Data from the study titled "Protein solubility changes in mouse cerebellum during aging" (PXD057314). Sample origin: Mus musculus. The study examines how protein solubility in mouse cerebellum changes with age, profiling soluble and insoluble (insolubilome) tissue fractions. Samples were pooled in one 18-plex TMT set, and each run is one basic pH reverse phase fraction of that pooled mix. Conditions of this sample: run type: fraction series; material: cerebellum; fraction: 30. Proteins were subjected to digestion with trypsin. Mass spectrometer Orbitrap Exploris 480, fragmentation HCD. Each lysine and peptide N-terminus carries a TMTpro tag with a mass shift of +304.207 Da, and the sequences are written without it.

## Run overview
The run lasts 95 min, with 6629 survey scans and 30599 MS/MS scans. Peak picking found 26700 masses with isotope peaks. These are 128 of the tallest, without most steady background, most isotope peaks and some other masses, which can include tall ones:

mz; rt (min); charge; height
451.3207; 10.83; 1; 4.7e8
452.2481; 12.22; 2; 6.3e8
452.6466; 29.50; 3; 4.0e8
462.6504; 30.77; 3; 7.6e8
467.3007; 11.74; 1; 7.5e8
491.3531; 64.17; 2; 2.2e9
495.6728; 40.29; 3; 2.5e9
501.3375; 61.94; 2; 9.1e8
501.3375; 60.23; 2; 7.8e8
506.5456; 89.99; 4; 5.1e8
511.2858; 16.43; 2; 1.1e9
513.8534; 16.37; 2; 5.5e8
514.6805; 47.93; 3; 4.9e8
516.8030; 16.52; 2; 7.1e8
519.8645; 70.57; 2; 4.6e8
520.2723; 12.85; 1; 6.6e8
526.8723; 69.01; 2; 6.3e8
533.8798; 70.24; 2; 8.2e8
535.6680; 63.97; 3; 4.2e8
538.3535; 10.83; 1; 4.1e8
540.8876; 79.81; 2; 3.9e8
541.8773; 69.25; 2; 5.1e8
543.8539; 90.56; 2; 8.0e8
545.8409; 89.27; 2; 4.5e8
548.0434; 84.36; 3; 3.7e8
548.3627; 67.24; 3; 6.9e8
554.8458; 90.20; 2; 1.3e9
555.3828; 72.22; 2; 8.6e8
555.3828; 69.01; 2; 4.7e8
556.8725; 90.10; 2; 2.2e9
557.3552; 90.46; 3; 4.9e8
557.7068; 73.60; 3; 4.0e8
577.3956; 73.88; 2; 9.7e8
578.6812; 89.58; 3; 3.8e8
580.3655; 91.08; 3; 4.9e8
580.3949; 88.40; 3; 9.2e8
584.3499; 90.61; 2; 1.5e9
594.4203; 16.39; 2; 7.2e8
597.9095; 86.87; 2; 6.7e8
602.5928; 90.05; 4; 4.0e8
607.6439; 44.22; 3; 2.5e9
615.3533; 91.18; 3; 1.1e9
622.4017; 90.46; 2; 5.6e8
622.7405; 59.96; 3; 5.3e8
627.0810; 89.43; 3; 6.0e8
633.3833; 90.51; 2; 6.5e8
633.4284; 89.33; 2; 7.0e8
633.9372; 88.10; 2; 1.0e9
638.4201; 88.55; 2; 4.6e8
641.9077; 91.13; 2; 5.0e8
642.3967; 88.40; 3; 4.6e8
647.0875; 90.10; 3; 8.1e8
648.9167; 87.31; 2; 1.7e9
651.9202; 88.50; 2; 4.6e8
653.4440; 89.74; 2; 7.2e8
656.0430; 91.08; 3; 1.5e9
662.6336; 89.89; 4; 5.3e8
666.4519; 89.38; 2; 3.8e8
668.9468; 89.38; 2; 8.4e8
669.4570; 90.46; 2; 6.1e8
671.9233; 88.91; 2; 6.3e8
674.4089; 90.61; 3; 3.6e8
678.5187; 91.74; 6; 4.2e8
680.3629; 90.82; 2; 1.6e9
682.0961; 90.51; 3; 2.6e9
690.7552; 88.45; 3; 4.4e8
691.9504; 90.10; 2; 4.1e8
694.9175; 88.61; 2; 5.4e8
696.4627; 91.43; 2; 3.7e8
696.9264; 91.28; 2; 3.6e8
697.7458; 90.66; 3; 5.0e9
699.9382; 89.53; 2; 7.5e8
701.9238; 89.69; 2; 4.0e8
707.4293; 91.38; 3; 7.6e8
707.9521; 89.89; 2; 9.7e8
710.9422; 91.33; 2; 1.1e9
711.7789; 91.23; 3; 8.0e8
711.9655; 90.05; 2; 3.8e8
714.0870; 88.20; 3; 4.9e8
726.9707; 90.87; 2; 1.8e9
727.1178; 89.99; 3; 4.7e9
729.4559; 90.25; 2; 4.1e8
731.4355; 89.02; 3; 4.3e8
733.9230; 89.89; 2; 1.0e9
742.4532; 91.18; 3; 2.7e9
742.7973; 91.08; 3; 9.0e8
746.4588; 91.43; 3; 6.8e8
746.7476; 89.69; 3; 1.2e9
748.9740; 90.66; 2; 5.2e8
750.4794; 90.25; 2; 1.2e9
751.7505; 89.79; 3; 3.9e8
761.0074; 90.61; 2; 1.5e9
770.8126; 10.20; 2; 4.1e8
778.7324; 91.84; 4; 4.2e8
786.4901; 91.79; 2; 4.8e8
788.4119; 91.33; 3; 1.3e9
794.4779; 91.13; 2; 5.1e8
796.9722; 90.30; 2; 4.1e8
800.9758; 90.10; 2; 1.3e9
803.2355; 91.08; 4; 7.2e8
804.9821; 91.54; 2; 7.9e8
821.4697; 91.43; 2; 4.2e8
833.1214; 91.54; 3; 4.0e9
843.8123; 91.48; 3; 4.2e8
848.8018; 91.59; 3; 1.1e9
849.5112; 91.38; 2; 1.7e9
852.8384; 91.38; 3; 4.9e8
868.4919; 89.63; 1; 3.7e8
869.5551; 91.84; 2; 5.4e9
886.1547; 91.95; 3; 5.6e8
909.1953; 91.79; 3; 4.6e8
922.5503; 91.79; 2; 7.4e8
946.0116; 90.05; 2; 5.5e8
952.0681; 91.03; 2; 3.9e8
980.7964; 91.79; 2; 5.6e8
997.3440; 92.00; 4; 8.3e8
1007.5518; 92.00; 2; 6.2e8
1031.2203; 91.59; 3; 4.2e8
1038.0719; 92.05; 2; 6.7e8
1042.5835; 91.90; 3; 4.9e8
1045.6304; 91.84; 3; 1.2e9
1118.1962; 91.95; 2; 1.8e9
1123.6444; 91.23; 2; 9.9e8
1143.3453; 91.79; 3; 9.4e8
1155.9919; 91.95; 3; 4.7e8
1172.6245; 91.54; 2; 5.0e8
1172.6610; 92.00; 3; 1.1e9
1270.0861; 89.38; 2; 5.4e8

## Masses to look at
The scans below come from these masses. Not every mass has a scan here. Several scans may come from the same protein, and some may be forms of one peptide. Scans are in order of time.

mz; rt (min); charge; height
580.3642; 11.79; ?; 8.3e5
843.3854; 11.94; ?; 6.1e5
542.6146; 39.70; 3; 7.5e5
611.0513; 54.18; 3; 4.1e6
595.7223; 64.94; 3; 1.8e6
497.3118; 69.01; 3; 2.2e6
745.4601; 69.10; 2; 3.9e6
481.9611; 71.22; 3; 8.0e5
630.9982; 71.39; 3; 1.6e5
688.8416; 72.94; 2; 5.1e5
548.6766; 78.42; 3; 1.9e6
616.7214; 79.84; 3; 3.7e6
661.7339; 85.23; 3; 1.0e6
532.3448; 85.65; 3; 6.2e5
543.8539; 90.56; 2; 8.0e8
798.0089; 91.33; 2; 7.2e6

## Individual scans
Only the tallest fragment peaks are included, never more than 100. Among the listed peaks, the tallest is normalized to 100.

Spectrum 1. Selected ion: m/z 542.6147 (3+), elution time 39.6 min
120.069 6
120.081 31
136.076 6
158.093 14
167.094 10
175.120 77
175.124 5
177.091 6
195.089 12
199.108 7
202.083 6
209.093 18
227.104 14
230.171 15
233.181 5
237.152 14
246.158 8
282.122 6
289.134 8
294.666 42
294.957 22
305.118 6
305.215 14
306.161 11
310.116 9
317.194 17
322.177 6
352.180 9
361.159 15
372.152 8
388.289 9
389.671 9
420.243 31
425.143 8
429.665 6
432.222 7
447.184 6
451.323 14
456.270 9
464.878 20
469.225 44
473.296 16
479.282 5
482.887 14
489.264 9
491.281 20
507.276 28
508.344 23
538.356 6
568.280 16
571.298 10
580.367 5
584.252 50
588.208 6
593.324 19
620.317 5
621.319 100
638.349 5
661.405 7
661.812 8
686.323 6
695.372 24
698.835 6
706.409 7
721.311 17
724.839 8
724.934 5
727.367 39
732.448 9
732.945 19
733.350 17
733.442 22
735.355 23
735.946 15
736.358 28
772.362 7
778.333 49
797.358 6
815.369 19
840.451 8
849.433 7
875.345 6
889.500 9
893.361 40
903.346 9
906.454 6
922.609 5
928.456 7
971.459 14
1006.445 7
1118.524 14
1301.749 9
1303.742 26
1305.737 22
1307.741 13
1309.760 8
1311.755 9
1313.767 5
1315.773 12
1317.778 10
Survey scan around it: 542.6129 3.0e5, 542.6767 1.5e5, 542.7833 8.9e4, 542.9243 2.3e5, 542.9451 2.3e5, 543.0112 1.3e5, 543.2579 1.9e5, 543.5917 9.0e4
Assignments:
y1 +R: 175.120
y2 +A: 246.158
y3 +A: 317.194
y4 +R: 473.296
y4^2: 237.152
y5^2 +D: 294.666
y6^2 +D: 352.180
y10^2: 568.280
b2 +GE: 491.281
b3 +F: 638.349
b4 +G: 695.372
y1-NH3: 158.093
y4-NH3: 456.270
y5-NH3: 571.298
y6-NH3: 686.323
y7-NH3: 815.369
y9-NH3: 971.459
y10-NH3: 1118.524
imm F: 120.081
cleaved tag: 305.215
What it could be:
  GEFGVEDDRAAR 0.99

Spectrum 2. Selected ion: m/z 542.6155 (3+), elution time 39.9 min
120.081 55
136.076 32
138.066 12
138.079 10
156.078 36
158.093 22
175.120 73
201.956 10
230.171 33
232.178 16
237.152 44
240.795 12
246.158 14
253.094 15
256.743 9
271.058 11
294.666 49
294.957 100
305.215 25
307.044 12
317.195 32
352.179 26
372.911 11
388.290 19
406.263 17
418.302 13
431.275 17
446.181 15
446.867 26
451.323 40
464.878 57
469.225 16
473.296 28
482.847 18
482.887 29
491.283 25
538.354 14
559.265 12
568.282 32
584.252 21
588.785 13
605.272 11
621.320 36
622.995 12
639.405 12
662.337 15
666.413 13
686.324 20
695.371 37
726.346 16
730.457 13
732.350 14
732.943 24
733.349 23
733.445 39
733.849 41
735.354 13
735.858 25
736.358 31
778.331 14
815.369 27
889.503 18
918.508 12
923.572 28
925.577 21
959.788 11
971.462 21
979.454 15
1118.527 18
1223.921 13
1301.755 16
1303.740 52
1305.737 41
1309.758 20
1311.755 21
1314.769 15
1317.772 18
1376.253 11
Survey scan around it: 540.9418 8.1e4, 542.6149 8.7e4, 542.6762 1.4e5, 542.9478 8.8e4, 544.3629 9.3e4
The same precursor as scan 1 and at about the same time. The peaks in common include scan 1's y1, y2, y3, y4, y4^2, y5^2, y6^2 and y10^2.
Assignments:
y1 +R: 175.120
y2 +A: 246.158
y3 +A: 317.195
y4 +R: 473.296
y4^2: 237.152
y5^2 +D: 294.666
y6^2 +D: 352.179
y10^2: 568.282
b2 +GE: 491.283
b4 +FG: 695.371
y1-NH3: 158.093
y6-NH3: 686.324
y7-NH3: 815.369
y9-NH3: 971.462
y10-NH3: 1118.527
imm F: 120.081
cleaved tag: 305.215
What it could be:
  GEFGVEDDRAAR 0.99

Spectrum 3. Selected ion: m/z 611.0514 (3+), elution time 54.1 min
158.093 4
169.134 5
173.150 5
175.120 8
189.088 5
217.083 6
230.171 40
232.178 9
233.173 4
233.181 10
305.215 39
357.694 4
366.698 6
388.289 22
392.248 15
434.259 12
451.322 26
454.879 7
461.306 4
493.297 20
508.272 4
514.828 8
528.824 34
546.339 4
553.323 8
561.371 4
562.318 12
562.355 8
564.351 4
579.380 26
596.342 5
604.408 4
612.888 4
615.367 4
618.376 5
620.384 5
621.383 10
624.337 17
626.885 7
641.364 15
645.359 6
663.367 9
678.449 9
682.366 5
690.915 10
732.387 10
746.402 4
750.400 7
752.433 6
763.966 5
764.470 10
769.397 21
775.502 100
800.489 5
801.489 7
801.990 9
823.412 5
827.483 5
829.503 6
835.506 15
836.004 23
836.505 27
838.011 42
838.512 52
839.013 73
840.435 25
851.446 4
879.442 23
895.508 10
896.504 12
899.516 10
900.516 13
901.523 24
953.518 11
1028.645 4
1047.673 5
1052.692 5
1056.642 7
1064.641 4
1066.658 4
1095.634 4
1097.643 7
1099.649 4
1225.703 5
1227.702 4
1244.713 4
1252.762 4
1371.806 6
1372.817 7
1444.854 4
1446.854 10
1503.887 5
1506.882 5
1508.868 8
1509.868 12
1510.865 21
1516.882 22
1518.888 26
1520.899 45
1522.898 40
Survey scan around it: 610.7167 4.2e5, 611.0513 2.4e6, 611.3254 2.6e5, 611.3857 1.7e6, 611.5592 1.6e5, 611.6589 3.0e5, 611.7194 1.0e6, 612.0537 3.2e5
Assignments:
y1 +K: 451.322
y2 +Q: 579.380
y3 +V: 678.449
y4 +P: 775.502
y5^2 +K: 604.408
b1 +S: 392.248
b2 +T: 493.297
b3 +M: 624.337
b4 +K: 1056.642
b4^2: 528.824
b6 +PV: 1252.762
b6^2: 626.885
b7^2 +Q: 690.915
y2-H2O: 561.371
y2-NH3: 562.355
b6-NH3^2: 618.376
a3: 596.342
a4: 1028.645
cleaved tag: 305.215
What it could be:
  STMKPVQK 0.99
Further peaks fit a co-eluting peptide: EQTSELASELQHR, charge 3, m/z 611.33; its peaks: y1 175.120, y4 553.323, b2 562.318, b3 663.367, y5 682.366, b4 750.400, y6 769.397, y7 840.435, b5 879.442, y8 953.518

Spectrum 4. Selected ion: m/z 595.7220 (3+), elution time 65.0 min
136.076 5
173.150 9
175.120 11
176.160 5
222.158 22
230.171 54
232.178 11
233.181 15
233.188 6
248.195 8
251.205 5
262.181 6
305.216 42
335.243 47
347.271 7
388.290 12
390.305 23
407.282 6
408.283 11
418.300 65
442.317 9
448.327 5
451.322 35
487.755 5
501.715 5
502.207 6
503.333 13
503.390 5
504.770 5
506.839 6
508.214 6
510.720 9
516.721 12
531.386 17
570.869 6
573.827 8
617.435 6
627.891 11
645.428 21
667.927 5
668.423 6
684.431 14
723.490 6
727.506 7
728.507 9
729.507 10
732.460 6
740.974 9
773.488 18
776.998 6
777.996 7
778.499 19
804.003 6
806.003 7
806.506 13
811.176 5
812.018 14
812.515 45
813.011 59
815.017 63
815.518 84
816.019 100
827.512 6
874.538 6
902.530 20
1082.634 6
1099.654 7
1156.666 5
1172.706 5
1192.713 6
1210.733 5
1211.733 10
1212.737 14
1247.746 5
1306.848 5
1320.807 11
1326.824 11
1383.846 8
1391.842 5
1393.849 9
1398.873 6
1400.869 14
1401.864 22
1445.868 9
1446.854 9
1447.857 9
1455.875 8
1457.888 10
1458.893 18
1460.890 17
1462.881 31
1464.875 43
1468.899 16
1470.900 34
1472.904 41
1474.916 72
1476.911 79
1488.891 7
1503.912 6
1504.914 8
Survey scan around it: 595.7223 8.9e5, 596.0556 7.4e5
Assignments:
y1 +K: 451.322
y2^2 +K: 442.317
y3^2 +E: 506.839
y4^2 +Q: 570.869
y5^2 +N: 627.891
y6^2 +L: 684.431
b1 +L: 418.300
b2 +L: 531.386
b3 +N: 645.428
b4 +Q: 773.488
b5 +E: 902.530
b6^2 +K: 667.927
a1: 390.305
a2: 503.390
a3: 617.435
a5: 874.538
cleaved tag: 305.216
b6^2 isotope: 668.423
What it could be:
  LLNQEKK 0.99

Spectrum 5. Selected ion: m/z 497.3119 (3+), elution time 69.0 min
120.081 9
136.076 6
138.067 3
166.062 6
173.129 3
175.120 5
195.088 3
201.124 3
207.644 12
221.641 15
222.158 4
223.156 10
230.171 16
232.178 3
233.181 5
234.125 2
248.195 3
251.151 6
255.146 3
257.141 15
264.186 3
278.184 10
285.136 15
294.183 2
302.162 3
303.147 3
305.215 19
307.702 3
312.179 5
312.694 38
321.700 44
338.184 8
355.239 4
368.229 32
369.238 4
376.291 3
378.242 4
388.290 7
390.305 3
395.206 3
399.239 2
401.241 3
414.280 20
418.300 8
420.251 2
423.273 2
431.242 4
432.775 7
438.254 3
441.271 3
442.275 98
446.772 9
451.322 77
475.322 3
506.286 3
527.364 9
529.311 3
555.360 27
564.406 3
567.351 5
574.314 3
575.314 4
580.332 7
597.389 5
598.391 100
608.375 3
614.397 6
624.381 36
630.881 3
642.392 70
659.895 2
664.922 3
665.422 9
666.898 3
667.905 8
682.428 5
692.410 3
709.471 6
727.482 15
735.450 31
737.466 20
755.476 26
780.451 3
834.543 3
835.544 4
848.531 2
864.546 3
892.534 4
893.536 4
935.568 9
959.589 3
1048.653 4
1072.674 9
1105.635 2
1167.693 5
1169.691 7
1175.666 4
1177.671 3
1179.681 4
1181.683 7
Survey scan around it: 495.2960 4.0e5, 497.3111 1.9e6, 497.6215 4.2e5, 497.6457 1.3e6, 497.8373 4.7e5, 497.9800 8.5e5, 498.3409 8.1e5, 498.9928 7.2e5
Assignments:
y1 +K: 451.322
y2 +F: 598.391
y3 +H: 735.450
y3^2: 368.229
y4 +I: 848.531
y5 +S: 935.568
y6 +I: 1048.653
b1 +H: 442.275
b1^2: 221.641
b2 +I: 555.360
b2^2: 278.184
b3 +S: 642.392
b3^2: 321.700
b4 +I: 755.476
b4^2: 378.242
b5 +H: 892.534
b5^2: 446.772
b3-H2O: 624.381
b3-H2O^2: 312.694
b4-H2O: 737.466
b4-H2O^2: 369.238
a1: 414.280
a2: 527.364
a3: 614.397
a4: 727.482
a5: 864.546
int. IS-CO: 173.129
int. IS: 201.124
int. IH-CO: 223.156
int. IH: 251.151
int. HF-CO: 257.141
int. HF: 285.136
int. SIH: 338.184
imm F: 120.081
cleaved tag: 305.215
b5 isotope: 893.536
What it could be:
  HISIHFK 0.99

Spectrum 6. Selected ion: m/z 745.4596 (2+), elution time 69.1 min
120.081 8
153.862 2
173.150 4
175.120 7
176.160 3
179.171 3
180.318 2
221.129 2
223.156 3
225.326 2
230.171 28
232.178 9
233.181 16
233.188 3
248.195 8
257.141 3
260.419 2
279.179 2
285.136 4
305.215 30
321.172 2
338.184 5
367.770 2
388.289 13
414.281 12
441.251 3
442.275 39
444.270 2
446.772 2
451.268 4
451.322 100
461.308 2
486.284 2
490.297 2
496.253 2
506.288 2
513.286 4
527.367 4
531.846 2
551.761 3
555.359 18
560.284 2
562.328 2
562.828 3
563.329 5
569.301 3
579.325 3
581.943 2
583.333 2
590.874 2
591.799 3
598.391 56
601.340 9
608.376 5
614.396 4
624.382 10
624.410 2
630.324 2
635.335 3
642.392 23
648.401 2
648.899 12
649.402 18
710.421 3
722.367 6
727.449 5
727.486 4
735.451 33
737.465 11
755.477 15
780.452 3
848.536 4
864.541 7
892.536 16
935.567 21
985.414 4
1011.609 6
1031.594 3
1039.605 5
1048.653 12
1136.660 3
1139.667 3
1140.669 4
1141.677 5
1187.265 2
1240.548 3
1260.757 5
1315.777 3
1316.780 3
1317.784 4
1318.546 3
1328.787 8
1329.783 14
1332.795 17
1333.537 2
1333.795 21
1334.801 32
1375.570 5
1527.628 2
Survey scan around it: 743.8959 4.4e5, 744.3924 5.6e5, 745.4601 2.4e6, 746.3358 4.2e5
The same neutral mass as scan 5, in a different charge state and at about the same time. Shared peaks include scan 5's b5, b5^2, y1, y2, y3, y4, y5 and y6.
Assignments:
y1 +K: 451.322
y2 +F: 598.391
y3 +H: 735.451
y4 +I: 848.536
y5 +S: 935.567
y6 +I: 1048.653
b1 +H: 442.275
b2 +I: 555.359
b3 +S: 642.392
b4 +I: 755.477
b5 +H: 892.536
b5^2: 446.772
b6 +F: 1039.605
b3-H2O: 624.382
b4-H2O: 737.465
a1: 414.281
a2: 527.367
a3: 614.396
a4: 727.486
a5: 864.541
a6: 1011.609
int. HF-CO: 257.141
int. HF: 285.136
int. SIH: 338.184
int. ISIH: 451.268
imm F: 120.081
cleaved tag: 305.215
What it could be:
  HISIHFK 0.90

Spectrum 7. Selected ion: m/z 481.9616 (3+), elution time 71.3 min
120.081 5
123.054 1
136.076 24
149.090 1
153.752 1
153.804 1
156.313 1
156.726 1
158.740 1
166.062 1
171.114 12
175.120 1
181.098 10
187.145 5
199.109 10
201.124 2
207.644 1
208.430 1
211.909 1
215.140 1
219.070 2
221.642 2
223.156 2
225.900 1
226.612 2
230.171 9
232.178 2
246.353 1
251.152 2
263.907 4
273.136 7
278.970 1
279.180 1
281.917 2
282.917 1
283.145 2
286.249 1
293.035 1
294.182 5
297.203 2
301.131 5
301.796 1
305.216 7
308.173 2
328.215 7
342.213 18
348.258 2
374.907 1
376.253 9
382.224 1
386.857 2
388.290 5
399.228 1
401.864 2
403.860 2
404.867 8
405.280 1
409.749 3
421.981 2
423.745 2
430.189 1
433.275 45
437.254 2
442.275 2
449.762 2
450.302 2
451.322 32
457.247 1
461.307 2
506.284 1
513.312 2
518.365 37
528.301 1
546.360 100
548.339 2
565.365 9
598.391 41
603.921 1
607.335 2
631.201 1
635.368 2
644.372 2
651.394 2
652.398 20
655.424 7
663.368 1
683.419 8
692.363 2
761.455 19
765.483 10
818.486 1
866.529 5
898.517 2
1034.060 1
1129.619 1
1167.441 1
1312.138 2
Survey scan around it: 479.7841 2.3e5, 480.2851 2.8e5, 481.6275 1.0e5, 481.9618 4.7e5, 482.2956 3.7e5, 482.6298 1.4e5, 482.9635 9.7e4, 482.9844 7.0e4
Assignments:
y1 +K: 451.322
y2 +F: 598.391
y3 +Y: 761.455
y4 +H: 898.517
y4^2: 449.762
b1 +A: 376.253
b2 +G: 433.275
b3 +L: 546.360
b4 +H: 683.419
b4^2: 342.213
b5^2 +Y: 423.745
a1: 348.258
a2: 405.280
a3: 518.365
a4: 655.424
int. GL: 171.114
int. LH-CO: 223.156
int. LH: 251.152
int. HY-CO: 273.136
int. HY: 301.131
int. GLH: 308.173
imm F: 120.081
imm Y: 136.076
cleaved tag: 305.216
What it could be:
  AGLHYFK 0.98

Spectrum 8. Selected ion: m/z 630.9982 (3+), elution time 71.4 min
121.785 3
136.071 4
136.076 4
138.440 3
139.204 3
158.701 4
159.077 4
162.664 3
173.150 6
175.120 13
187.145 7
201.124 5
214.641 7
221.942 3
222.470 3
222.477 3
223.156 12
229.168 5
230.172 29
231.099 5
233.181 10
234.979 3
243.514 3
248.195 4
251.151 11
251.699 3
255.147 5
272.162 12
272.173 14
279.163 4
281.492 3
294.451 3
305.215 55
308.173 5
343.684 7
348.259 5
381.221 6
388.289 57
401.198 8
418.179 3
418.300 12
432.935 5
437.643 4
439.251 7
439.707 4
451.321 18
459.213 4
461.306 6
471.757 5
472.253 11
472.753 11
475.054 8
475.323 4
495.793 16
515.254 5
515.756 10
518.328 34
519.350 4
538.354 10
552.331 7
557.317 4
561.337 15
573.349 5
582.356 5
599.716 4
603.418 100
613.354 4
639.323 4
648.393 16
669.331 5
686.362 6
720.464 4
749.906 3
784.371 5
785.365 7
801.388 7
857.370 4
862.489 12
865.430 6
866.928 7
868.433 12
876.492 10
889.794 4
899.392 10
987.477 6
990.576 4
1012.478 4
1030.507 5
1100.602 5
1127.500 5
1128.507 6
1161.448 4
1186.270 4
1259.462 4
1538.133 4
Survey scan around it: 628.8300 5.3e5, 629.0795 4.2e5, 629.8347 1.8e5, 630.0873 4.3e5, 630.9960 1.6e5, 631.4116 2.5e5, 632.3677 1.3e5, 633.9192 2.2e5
Assignments:
y1 +R: 175.120
y2 +P: 272.173
y3^2 +R: 214.641
y4 +E: 557.317
y4^2: 279.163
y5 +E: 686.362
y5^2: 343.684
y6 +D: 801.388
y6^2: 401.198
y8^2 +ID: 515.254
b1 +L: 418.300
b2 +T: 519.350
b3 +E: 648.393
b5 +VD: 862.489
y2-NH3: 255.147
y5-NH3: 669.331
y7-NH3: 899.392
y8-NH3: 1012.478
y9-NH3: 1127.500
cleaved tag: 305.215
y9-NH3 isotope: 1128.507
What it could be:
  LTEVDIDDEERPR 0.99

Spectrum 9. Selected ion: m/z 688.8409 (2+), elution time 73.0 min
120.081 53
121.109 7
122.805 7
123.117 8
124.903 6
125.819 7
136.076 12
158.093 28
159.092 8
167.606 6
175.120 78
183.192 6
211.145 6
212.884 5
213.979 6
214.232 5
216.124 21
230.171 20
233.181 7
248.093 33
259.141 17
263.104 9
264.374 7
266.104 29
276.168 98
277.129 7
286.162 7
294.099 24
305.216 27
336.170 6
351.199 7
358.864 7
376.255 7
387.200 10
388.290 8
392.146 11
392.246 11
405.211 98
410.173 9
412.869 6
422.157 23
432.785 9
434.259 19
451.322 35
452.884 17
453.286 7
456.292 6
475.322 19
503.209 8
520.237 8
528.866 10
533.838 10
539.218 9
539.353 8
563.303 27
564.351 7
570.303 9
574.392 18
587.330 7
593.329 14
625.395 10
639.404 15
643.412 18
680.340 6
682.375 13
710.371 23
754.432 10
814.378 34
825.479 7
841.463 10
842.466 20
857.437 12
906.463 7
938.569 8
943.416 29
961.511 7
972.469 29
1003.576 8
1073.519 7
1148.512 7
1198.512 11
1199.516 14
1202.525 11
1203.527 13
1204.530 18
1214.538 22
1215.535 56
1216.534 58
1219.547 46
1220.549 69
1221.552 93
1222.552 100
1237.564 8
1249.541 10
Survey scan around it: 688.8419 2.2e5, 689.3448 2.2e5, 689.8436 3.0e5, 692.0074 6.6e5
Assignments:
y1 +R: 175.120
y2 +T: 276.168
y3 +E: 405.211
y4 +D: 520.237
y6 +FF: 814.378
y7 +E: 943.416
b1 +E: 434.259
b2 +E: 563.303
b3 +F: 710.371
b4 +F: 857.437
b5 +D: 972.469
y1-NH3: 158.093
y2-NH3: 259.141
y3-H2O: 387.200
y4-NH3: 503.209
a3: 682.375
int. FDE: 392.146
int. FFD: 410.173
int. EFFD: 539.218
imm F: 120.081
cleaved tag: 305.216
What it could be:
  EEFFDETR 0.99

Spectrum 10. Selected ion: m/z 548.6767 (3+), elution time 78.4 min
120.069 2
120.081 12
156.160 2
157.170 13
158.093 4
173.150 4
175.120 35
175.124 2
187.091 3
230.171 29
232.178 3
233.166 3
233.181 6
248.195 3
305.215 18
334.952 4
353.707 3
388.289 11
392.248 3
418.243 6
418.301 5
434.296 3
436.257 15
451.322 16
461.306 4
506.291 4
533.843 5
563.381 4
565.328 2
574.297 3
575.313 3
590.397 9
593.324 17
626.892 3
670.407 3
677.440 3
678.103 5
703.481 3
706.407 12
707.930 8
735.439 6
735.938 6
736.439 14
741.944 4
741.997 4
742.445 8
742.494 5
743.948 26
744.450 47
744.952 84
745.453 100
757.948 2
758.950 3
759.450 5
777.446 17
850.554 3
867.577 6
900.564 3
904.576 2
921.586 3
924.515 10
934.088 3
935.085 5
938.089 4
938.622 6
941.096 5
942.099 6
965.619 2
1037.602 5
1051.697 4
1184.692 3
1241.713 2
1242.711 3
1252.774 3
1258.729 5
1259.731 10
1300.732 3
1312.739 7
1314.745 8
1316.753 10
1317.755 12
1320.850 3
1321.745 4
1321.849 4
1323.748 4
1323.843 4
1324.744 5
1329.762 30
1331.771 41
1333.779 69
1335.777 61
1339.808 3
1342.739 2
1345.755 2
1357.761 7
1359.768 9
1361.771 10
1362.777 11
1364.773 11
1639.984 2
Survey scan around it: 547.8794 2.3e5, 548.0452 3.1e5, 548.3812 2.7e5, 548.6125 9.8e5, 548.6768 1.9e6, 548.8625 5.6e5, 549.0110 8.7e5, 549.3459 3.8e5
Assignments:
y1 +R: 175.120
y4 +FIK: 867.577
y4^2: 434.296
y5 +A: 938.622
y6 +L: 1051.697
y8 +NS: 1252.774
y8^2: 626.892
b1 +S: 392.248
b2 +N: 506.291
b3 +S: 593.324
b4 +L: 706.407
b5 +A: 777.446
b6 +F: 924.515
b7 +I: 1037.602
y1-NH3: 158.093
y2-NH3: 590.397
y3-NH3: 703.481
y4-NH3: 850.554
y5-NH3: 921.586
b3-H2O: 575.313
a3: 565.328
imm F: 120.081
cleaved tag: 305.215
What it could be:
  SNSLAFIKR 0.99

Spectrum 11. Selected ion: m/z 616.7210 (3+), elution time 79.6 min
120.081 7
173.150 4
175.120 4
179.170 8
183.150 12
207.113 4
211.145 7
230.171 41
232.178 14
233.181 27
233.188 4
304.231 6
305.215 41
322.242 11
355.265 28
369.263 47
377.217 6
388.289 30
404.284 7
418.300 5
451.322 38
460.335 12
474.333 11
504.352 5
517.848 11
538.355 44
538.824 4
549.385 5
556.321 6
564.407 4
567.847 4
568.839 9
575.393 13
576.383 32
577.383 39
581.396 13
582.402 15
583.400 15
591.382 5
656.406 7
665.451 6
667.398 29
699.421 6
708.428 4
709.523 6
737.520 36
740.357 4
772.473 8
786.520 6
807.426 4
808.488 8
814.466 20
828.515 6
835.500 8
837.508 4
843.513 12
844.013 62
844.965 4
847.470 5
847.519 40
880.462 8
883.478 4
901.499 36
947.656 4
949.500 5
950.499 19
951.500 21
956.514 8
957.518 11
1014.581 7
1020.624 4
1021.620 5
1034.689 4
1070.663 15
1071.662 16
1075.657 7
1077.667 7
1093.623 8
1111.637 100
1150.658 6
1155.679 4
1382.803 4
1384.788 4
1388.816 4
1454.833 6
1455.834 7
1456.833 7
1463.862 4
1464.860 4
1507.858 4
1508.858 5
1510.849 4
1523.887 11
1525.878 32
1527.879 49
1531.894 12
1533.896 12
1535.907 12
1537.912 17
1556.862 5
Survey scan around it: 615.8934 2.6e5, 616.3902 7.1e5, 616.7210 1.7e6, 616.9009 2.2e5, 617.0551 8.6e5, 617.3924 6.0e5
Assignments:
y1 +K: 451.322
y2 +S: 538.355
y3 +E: 667.398
y4 +F: 814.466
y5 +S: 901.499
y6 +L: 1014.581
y7 +P: 1111.637
y7^2: 556.321
b1 +K: 737.520
b1^2: 369.263
b3 +PL: 947.656
b3^2: 474.333
b4 +S: 1034.689
b4^2: 517.848
b5^2 +F: 591.382
b7^2 +ES: 699.421
y7-H2O: 1093.623
a1: 709.523
imm F: 120.081
cleaved tag: 305.215
What it could be:
  KPLSFESK 0.99

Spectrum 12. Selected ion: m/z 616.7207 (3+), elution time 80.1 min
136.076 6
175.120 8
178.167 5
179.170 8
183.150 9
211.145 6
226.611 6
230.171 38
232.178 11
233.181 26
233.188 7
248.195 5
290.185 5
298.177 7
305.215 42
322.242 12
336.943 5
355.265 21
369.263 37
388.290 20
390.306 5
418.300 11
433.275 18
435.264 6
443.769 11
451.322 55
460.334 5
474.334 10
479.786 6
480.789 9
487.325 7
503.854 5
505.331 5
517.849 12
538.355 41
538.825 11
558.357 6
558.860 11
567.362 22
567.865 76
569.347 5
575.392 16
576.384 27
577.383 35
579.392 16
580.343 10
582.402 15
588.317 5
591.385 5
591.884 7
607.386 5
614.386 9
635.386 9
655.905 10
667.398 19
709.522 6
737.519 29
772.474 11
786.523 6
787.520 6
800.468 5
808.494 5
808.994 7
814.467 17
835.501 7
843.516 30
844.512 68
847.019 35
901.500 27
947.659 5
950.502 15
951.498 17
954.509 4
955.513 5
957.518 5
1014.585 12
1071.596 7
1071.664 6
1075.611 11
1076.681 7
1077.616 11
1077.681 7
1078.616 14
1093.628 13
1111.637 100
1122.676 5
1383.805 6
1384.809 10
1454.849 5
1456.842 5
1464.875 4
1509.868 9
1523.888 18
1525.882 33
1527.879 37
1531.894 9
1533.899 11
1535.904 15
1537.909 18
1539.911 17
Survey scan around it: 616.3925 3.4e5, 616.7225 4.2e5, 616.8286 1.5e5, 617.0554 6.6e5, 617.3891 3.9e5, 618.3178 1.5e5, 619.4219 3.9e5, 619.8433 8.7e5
Same precursor as scan 11 and at about the same time. Shared peaks include scan 11's b5^2, y1, y2, y3, y4, y5, y6 and y7.
Assignments:
y1 +K: 451.322
y2 +S: 538.355
y3 +E: 667.398
y4 +F: 814.467
y5 +S: 901.500
y6 +L: 1014.585
y7 +P: 1111.637
b1 +K: 737.519
b1^2: 369.263
b3 +PL: 947.659
b3^2: 474.334
b4^2 +S: 517.849
b5^2 +F: 591.385
b6^2 +E: 655.905
y7-H2O: 1093.628
a1: 709.522
int. PLS: 298.177
cleaved tag: 305.215
b5^2 isotope: 591.884
What it could be:
  KPLSFESK 0.99

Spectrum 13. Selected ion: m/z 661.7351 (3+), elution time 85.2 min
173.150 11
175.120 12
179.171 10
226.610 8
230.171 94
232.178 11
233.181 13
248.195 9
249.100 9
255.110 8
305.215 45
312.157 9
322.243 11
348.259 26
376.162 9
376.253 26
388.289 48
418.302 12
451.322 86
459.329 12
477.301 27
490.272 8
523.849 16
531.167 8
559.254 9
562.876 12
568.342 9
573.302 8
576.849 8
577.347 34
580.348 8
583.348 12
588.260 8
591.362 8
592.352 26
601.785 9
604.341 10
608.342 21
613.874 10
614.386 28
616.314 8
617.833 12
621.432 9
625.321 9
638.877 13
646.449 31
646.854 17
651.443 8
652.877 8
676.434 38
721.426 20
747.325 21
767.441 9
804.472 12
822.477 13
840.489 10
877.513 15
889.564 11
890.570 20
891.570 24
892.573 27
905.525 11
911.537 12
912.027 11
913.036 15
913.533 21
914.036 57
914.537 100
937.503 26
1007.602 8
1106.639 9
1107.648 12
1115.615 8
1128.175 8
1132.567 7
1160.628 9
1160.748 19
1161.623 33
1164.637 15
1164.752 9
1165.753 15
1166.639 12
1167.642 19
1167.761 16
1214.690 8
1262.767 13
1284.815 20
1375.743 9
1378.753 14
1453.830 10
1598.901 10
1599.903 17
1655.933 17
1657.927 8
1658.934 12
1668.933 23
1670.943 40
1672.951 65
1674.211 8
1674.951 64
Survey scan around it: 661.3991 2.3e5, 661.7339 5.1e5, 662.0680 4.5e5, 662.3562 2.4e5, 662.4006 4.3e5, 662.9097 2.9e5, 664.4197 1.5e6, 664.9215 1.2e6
Assignments:
y1 +K: 451.322
y2 +Y: 614.386
y3^2 +K: 523.849
y5 +TD: 1262.767
y8^2 +TML: 804.472
b1 +A: 376.253
b2 +T: 477.301
b3 +M: 608.342
b4 +L: 721.426
b5 +T: 822.477
b6 +D: 937.503
a1: 348.259
a3: 580.348
cleaved tag: 305.215
What it could be:
  ATMLTDKYK 0.99

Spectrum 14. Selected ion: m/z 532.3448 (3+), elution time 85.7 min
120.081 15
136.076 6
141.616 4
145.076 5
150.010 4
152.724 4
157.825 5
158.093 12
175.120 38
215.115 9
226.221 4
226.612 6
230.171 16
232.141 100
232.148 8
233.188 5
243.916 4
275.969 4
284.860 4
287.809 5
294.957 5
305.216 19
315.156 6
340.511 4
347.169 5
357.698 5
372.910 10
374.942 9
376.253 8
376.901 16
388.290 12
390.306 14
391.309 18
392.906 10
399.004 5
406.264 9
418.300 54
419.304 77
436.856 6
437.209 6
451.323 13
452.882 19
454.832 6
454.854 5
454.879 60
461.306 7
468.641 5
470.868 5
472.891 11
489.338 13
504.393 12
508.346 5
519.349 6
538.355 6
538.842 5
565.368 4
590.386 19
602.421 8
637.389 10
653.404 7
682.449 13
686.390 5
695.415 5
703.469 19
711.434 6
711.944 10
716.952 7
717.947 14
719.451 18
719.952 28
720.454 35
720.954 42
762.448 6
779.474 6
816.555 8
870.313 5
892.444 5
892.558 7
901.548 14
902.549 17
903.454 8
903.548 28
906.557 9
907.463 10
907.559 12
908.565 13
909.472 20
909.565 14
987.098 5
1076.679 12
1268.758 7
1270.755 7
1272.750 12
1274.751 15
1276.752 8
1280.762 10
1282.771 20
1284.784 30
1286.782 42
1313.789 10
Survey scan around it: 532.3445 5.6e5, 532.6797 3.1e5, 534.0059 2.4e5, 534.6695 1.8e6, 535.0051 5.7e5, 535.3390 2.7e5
Assignments:
y1 +R: 175.120
y2 +G: 232.141
y3 +D: 347.169
y4 +K: 779.474
y5 +I: 892.558
y7 +AL: 1076.679
y7^2: 538.842
b1 +T: 406.264
b2 +L: 519.349
b3 +A: 590.386
b4 +L: 703.469
b5 +I: 816.555
b7^2 +KD: 682.449
y1-NH3: 158.093
y2-NH3: 215.115
y4-NH3: 762.448
cleaved tag: 305.216
What it could be:
  TLALIKDGR 0.99

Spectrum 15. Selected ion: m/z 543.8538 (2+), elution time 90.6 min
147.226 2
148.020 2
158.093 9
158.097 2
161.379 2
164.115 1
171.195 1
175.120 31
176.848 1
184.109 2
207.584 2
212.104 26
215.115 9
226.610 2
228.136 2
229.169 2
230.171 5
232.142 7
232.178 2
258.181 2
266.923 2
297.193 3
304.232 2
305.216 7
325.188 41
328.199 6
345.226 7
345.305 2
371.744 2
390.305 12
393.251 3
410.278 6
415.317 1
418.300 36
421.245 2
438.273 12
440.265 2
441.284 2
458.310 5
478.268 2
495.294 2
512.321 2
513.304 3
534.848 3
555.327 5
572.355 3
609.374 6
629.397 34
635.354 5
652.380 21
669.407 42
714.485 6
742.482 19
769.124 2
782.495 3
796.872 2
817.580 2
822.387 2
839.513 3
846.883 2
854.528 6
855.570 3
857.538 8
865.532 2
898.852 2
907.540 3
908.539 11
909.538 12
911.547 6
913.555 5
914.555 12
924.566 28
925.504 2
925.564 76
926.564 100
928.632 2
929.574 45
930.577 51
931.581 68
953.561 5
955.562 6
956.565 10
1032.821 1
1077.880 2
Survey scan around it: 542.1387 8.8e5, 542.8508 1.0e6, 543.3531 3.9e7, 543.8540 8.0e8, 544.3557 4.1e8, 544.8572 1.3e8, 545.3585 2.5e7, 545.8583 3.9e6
Assignments:
y1 +R: 175.120
y2 +G: 232.142
y3 +L: 345.226
y4 +L: 458.310
y5 +N: 572.355
y6 +P: 669.407
b1 +L: 418.300
b3 +PN: 629.397
b4 +L: 742.482
b5 +L: 855.570
y1-NH3: 158.093
y2-NH3: 215.115
y3-NH3: 328.199
y4-NH3: 441.284
y5-NH3: 555.327
y6-NH3: 652.380
a1: 390.305
a4: 714.485
parent-H2O^2: 534.848
int. PNL: 325.188
int. PNLL: 438.273
int. PNLLG: 495.294
cleaved tag: 305.216
What it could be:
  LPNLLGR 0.99

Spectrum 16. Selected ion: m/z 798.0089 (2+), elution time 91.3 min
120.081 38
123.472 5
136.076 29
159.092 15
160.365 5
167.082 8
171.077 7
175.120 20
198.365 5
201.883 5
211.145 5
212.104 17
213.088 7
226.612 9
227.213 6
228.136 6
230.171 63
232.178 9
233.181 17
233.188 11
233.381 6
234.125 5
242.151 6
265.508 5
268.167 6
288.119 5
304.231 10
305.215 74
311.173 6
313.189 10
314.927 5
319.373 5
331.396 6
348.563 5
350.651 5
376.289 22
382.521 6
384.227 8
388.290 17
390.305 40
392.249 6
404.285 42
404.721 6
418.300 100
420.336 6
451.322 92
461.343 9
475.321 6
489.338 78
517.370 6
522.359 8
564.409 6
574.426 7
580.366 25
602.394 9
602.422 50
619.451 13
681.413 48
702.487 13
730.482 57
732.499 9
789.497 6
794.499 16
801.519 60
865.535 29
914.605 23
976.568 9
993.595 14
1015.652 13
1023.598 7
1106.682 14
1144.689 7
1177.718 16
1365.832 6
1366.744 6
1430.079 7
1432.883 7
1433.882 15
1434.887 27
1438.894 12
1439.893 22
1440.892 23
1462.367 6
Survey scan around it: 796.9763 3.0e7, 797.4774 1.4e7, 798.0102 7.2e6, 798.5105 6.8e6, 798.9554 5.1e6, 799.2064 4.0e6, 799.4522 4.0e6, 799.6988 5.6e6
Assignments:
y1 +K: 451.322
y2 +E: 580.366
y3 +T: 681.413
y4 +L: 794.499
y5 +A: 865.535
y6 +Q: 993.595
y7 +L: 1106.682
y8 +A: 1177.718
b1 +L: 418.300
b2 +A: 489.338
b3 +L: 602.422
b4 +Q: 730.482
b5 +A: 801.519
b6 +L: 914.605
b7 +T: 1015.652
b8 +E: 1144.689
y6-NH3: 976.568
a1: 390.305
a2: 461.343
a3: 574.426
a4: 702.487
parent-NH3^2: 789.497
int. LQ: 242.151
int. ALQ: 313.189
int. ALQA: 384.227
cleaved tag: 305.215
What it could be:
  LALQALTEK 0.99

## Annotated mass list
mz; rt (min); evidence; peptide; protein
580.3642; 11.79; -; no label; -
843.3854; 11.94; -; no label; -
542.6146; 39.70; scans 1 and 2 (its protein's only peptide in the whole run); GEFGVEDDRAAR; Gcc1 (rests on one peptide)
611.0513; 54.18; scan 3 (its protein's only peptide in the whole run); STMKPVQK; Hspa5 (rests on one peptide)
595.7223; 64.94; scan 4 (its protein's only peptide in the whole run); LLNQEKK; Dhx36 (rests on one peptide)
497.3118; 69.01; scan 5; HISIHFK; Blvra
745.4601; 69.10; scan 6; HISIHFK; Blvra
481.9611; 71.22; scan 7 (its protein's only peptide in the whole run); AGLHYFK; Fam135a (rests on one peptide)
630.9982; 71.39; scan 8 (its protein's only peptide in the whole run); LTEVDIDDEERPR; Cwc27 (rests on one peptide)
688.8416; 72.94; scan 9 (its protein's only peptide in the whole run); EEFFDETR; Pik3ca (rests on one peptide)
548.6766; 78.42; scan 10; SNSLAFIKR; Dync1h1
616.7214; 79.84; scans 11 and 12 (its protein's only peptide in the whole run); KPLSFESK; Cdh20 (rests on one peptide)
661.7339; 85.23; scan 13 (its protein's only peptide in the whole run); ATMLTDKYK; Ralgapa1 (rests on one peptide)
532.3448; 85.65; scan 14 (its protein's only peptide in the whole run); TLALIKDGR; Kat2a (or a close relative) (rests on one peptide)
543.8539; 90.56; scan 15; LPNLLGR; Samm50
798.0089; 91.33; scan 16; LALQALTEK; Ckap4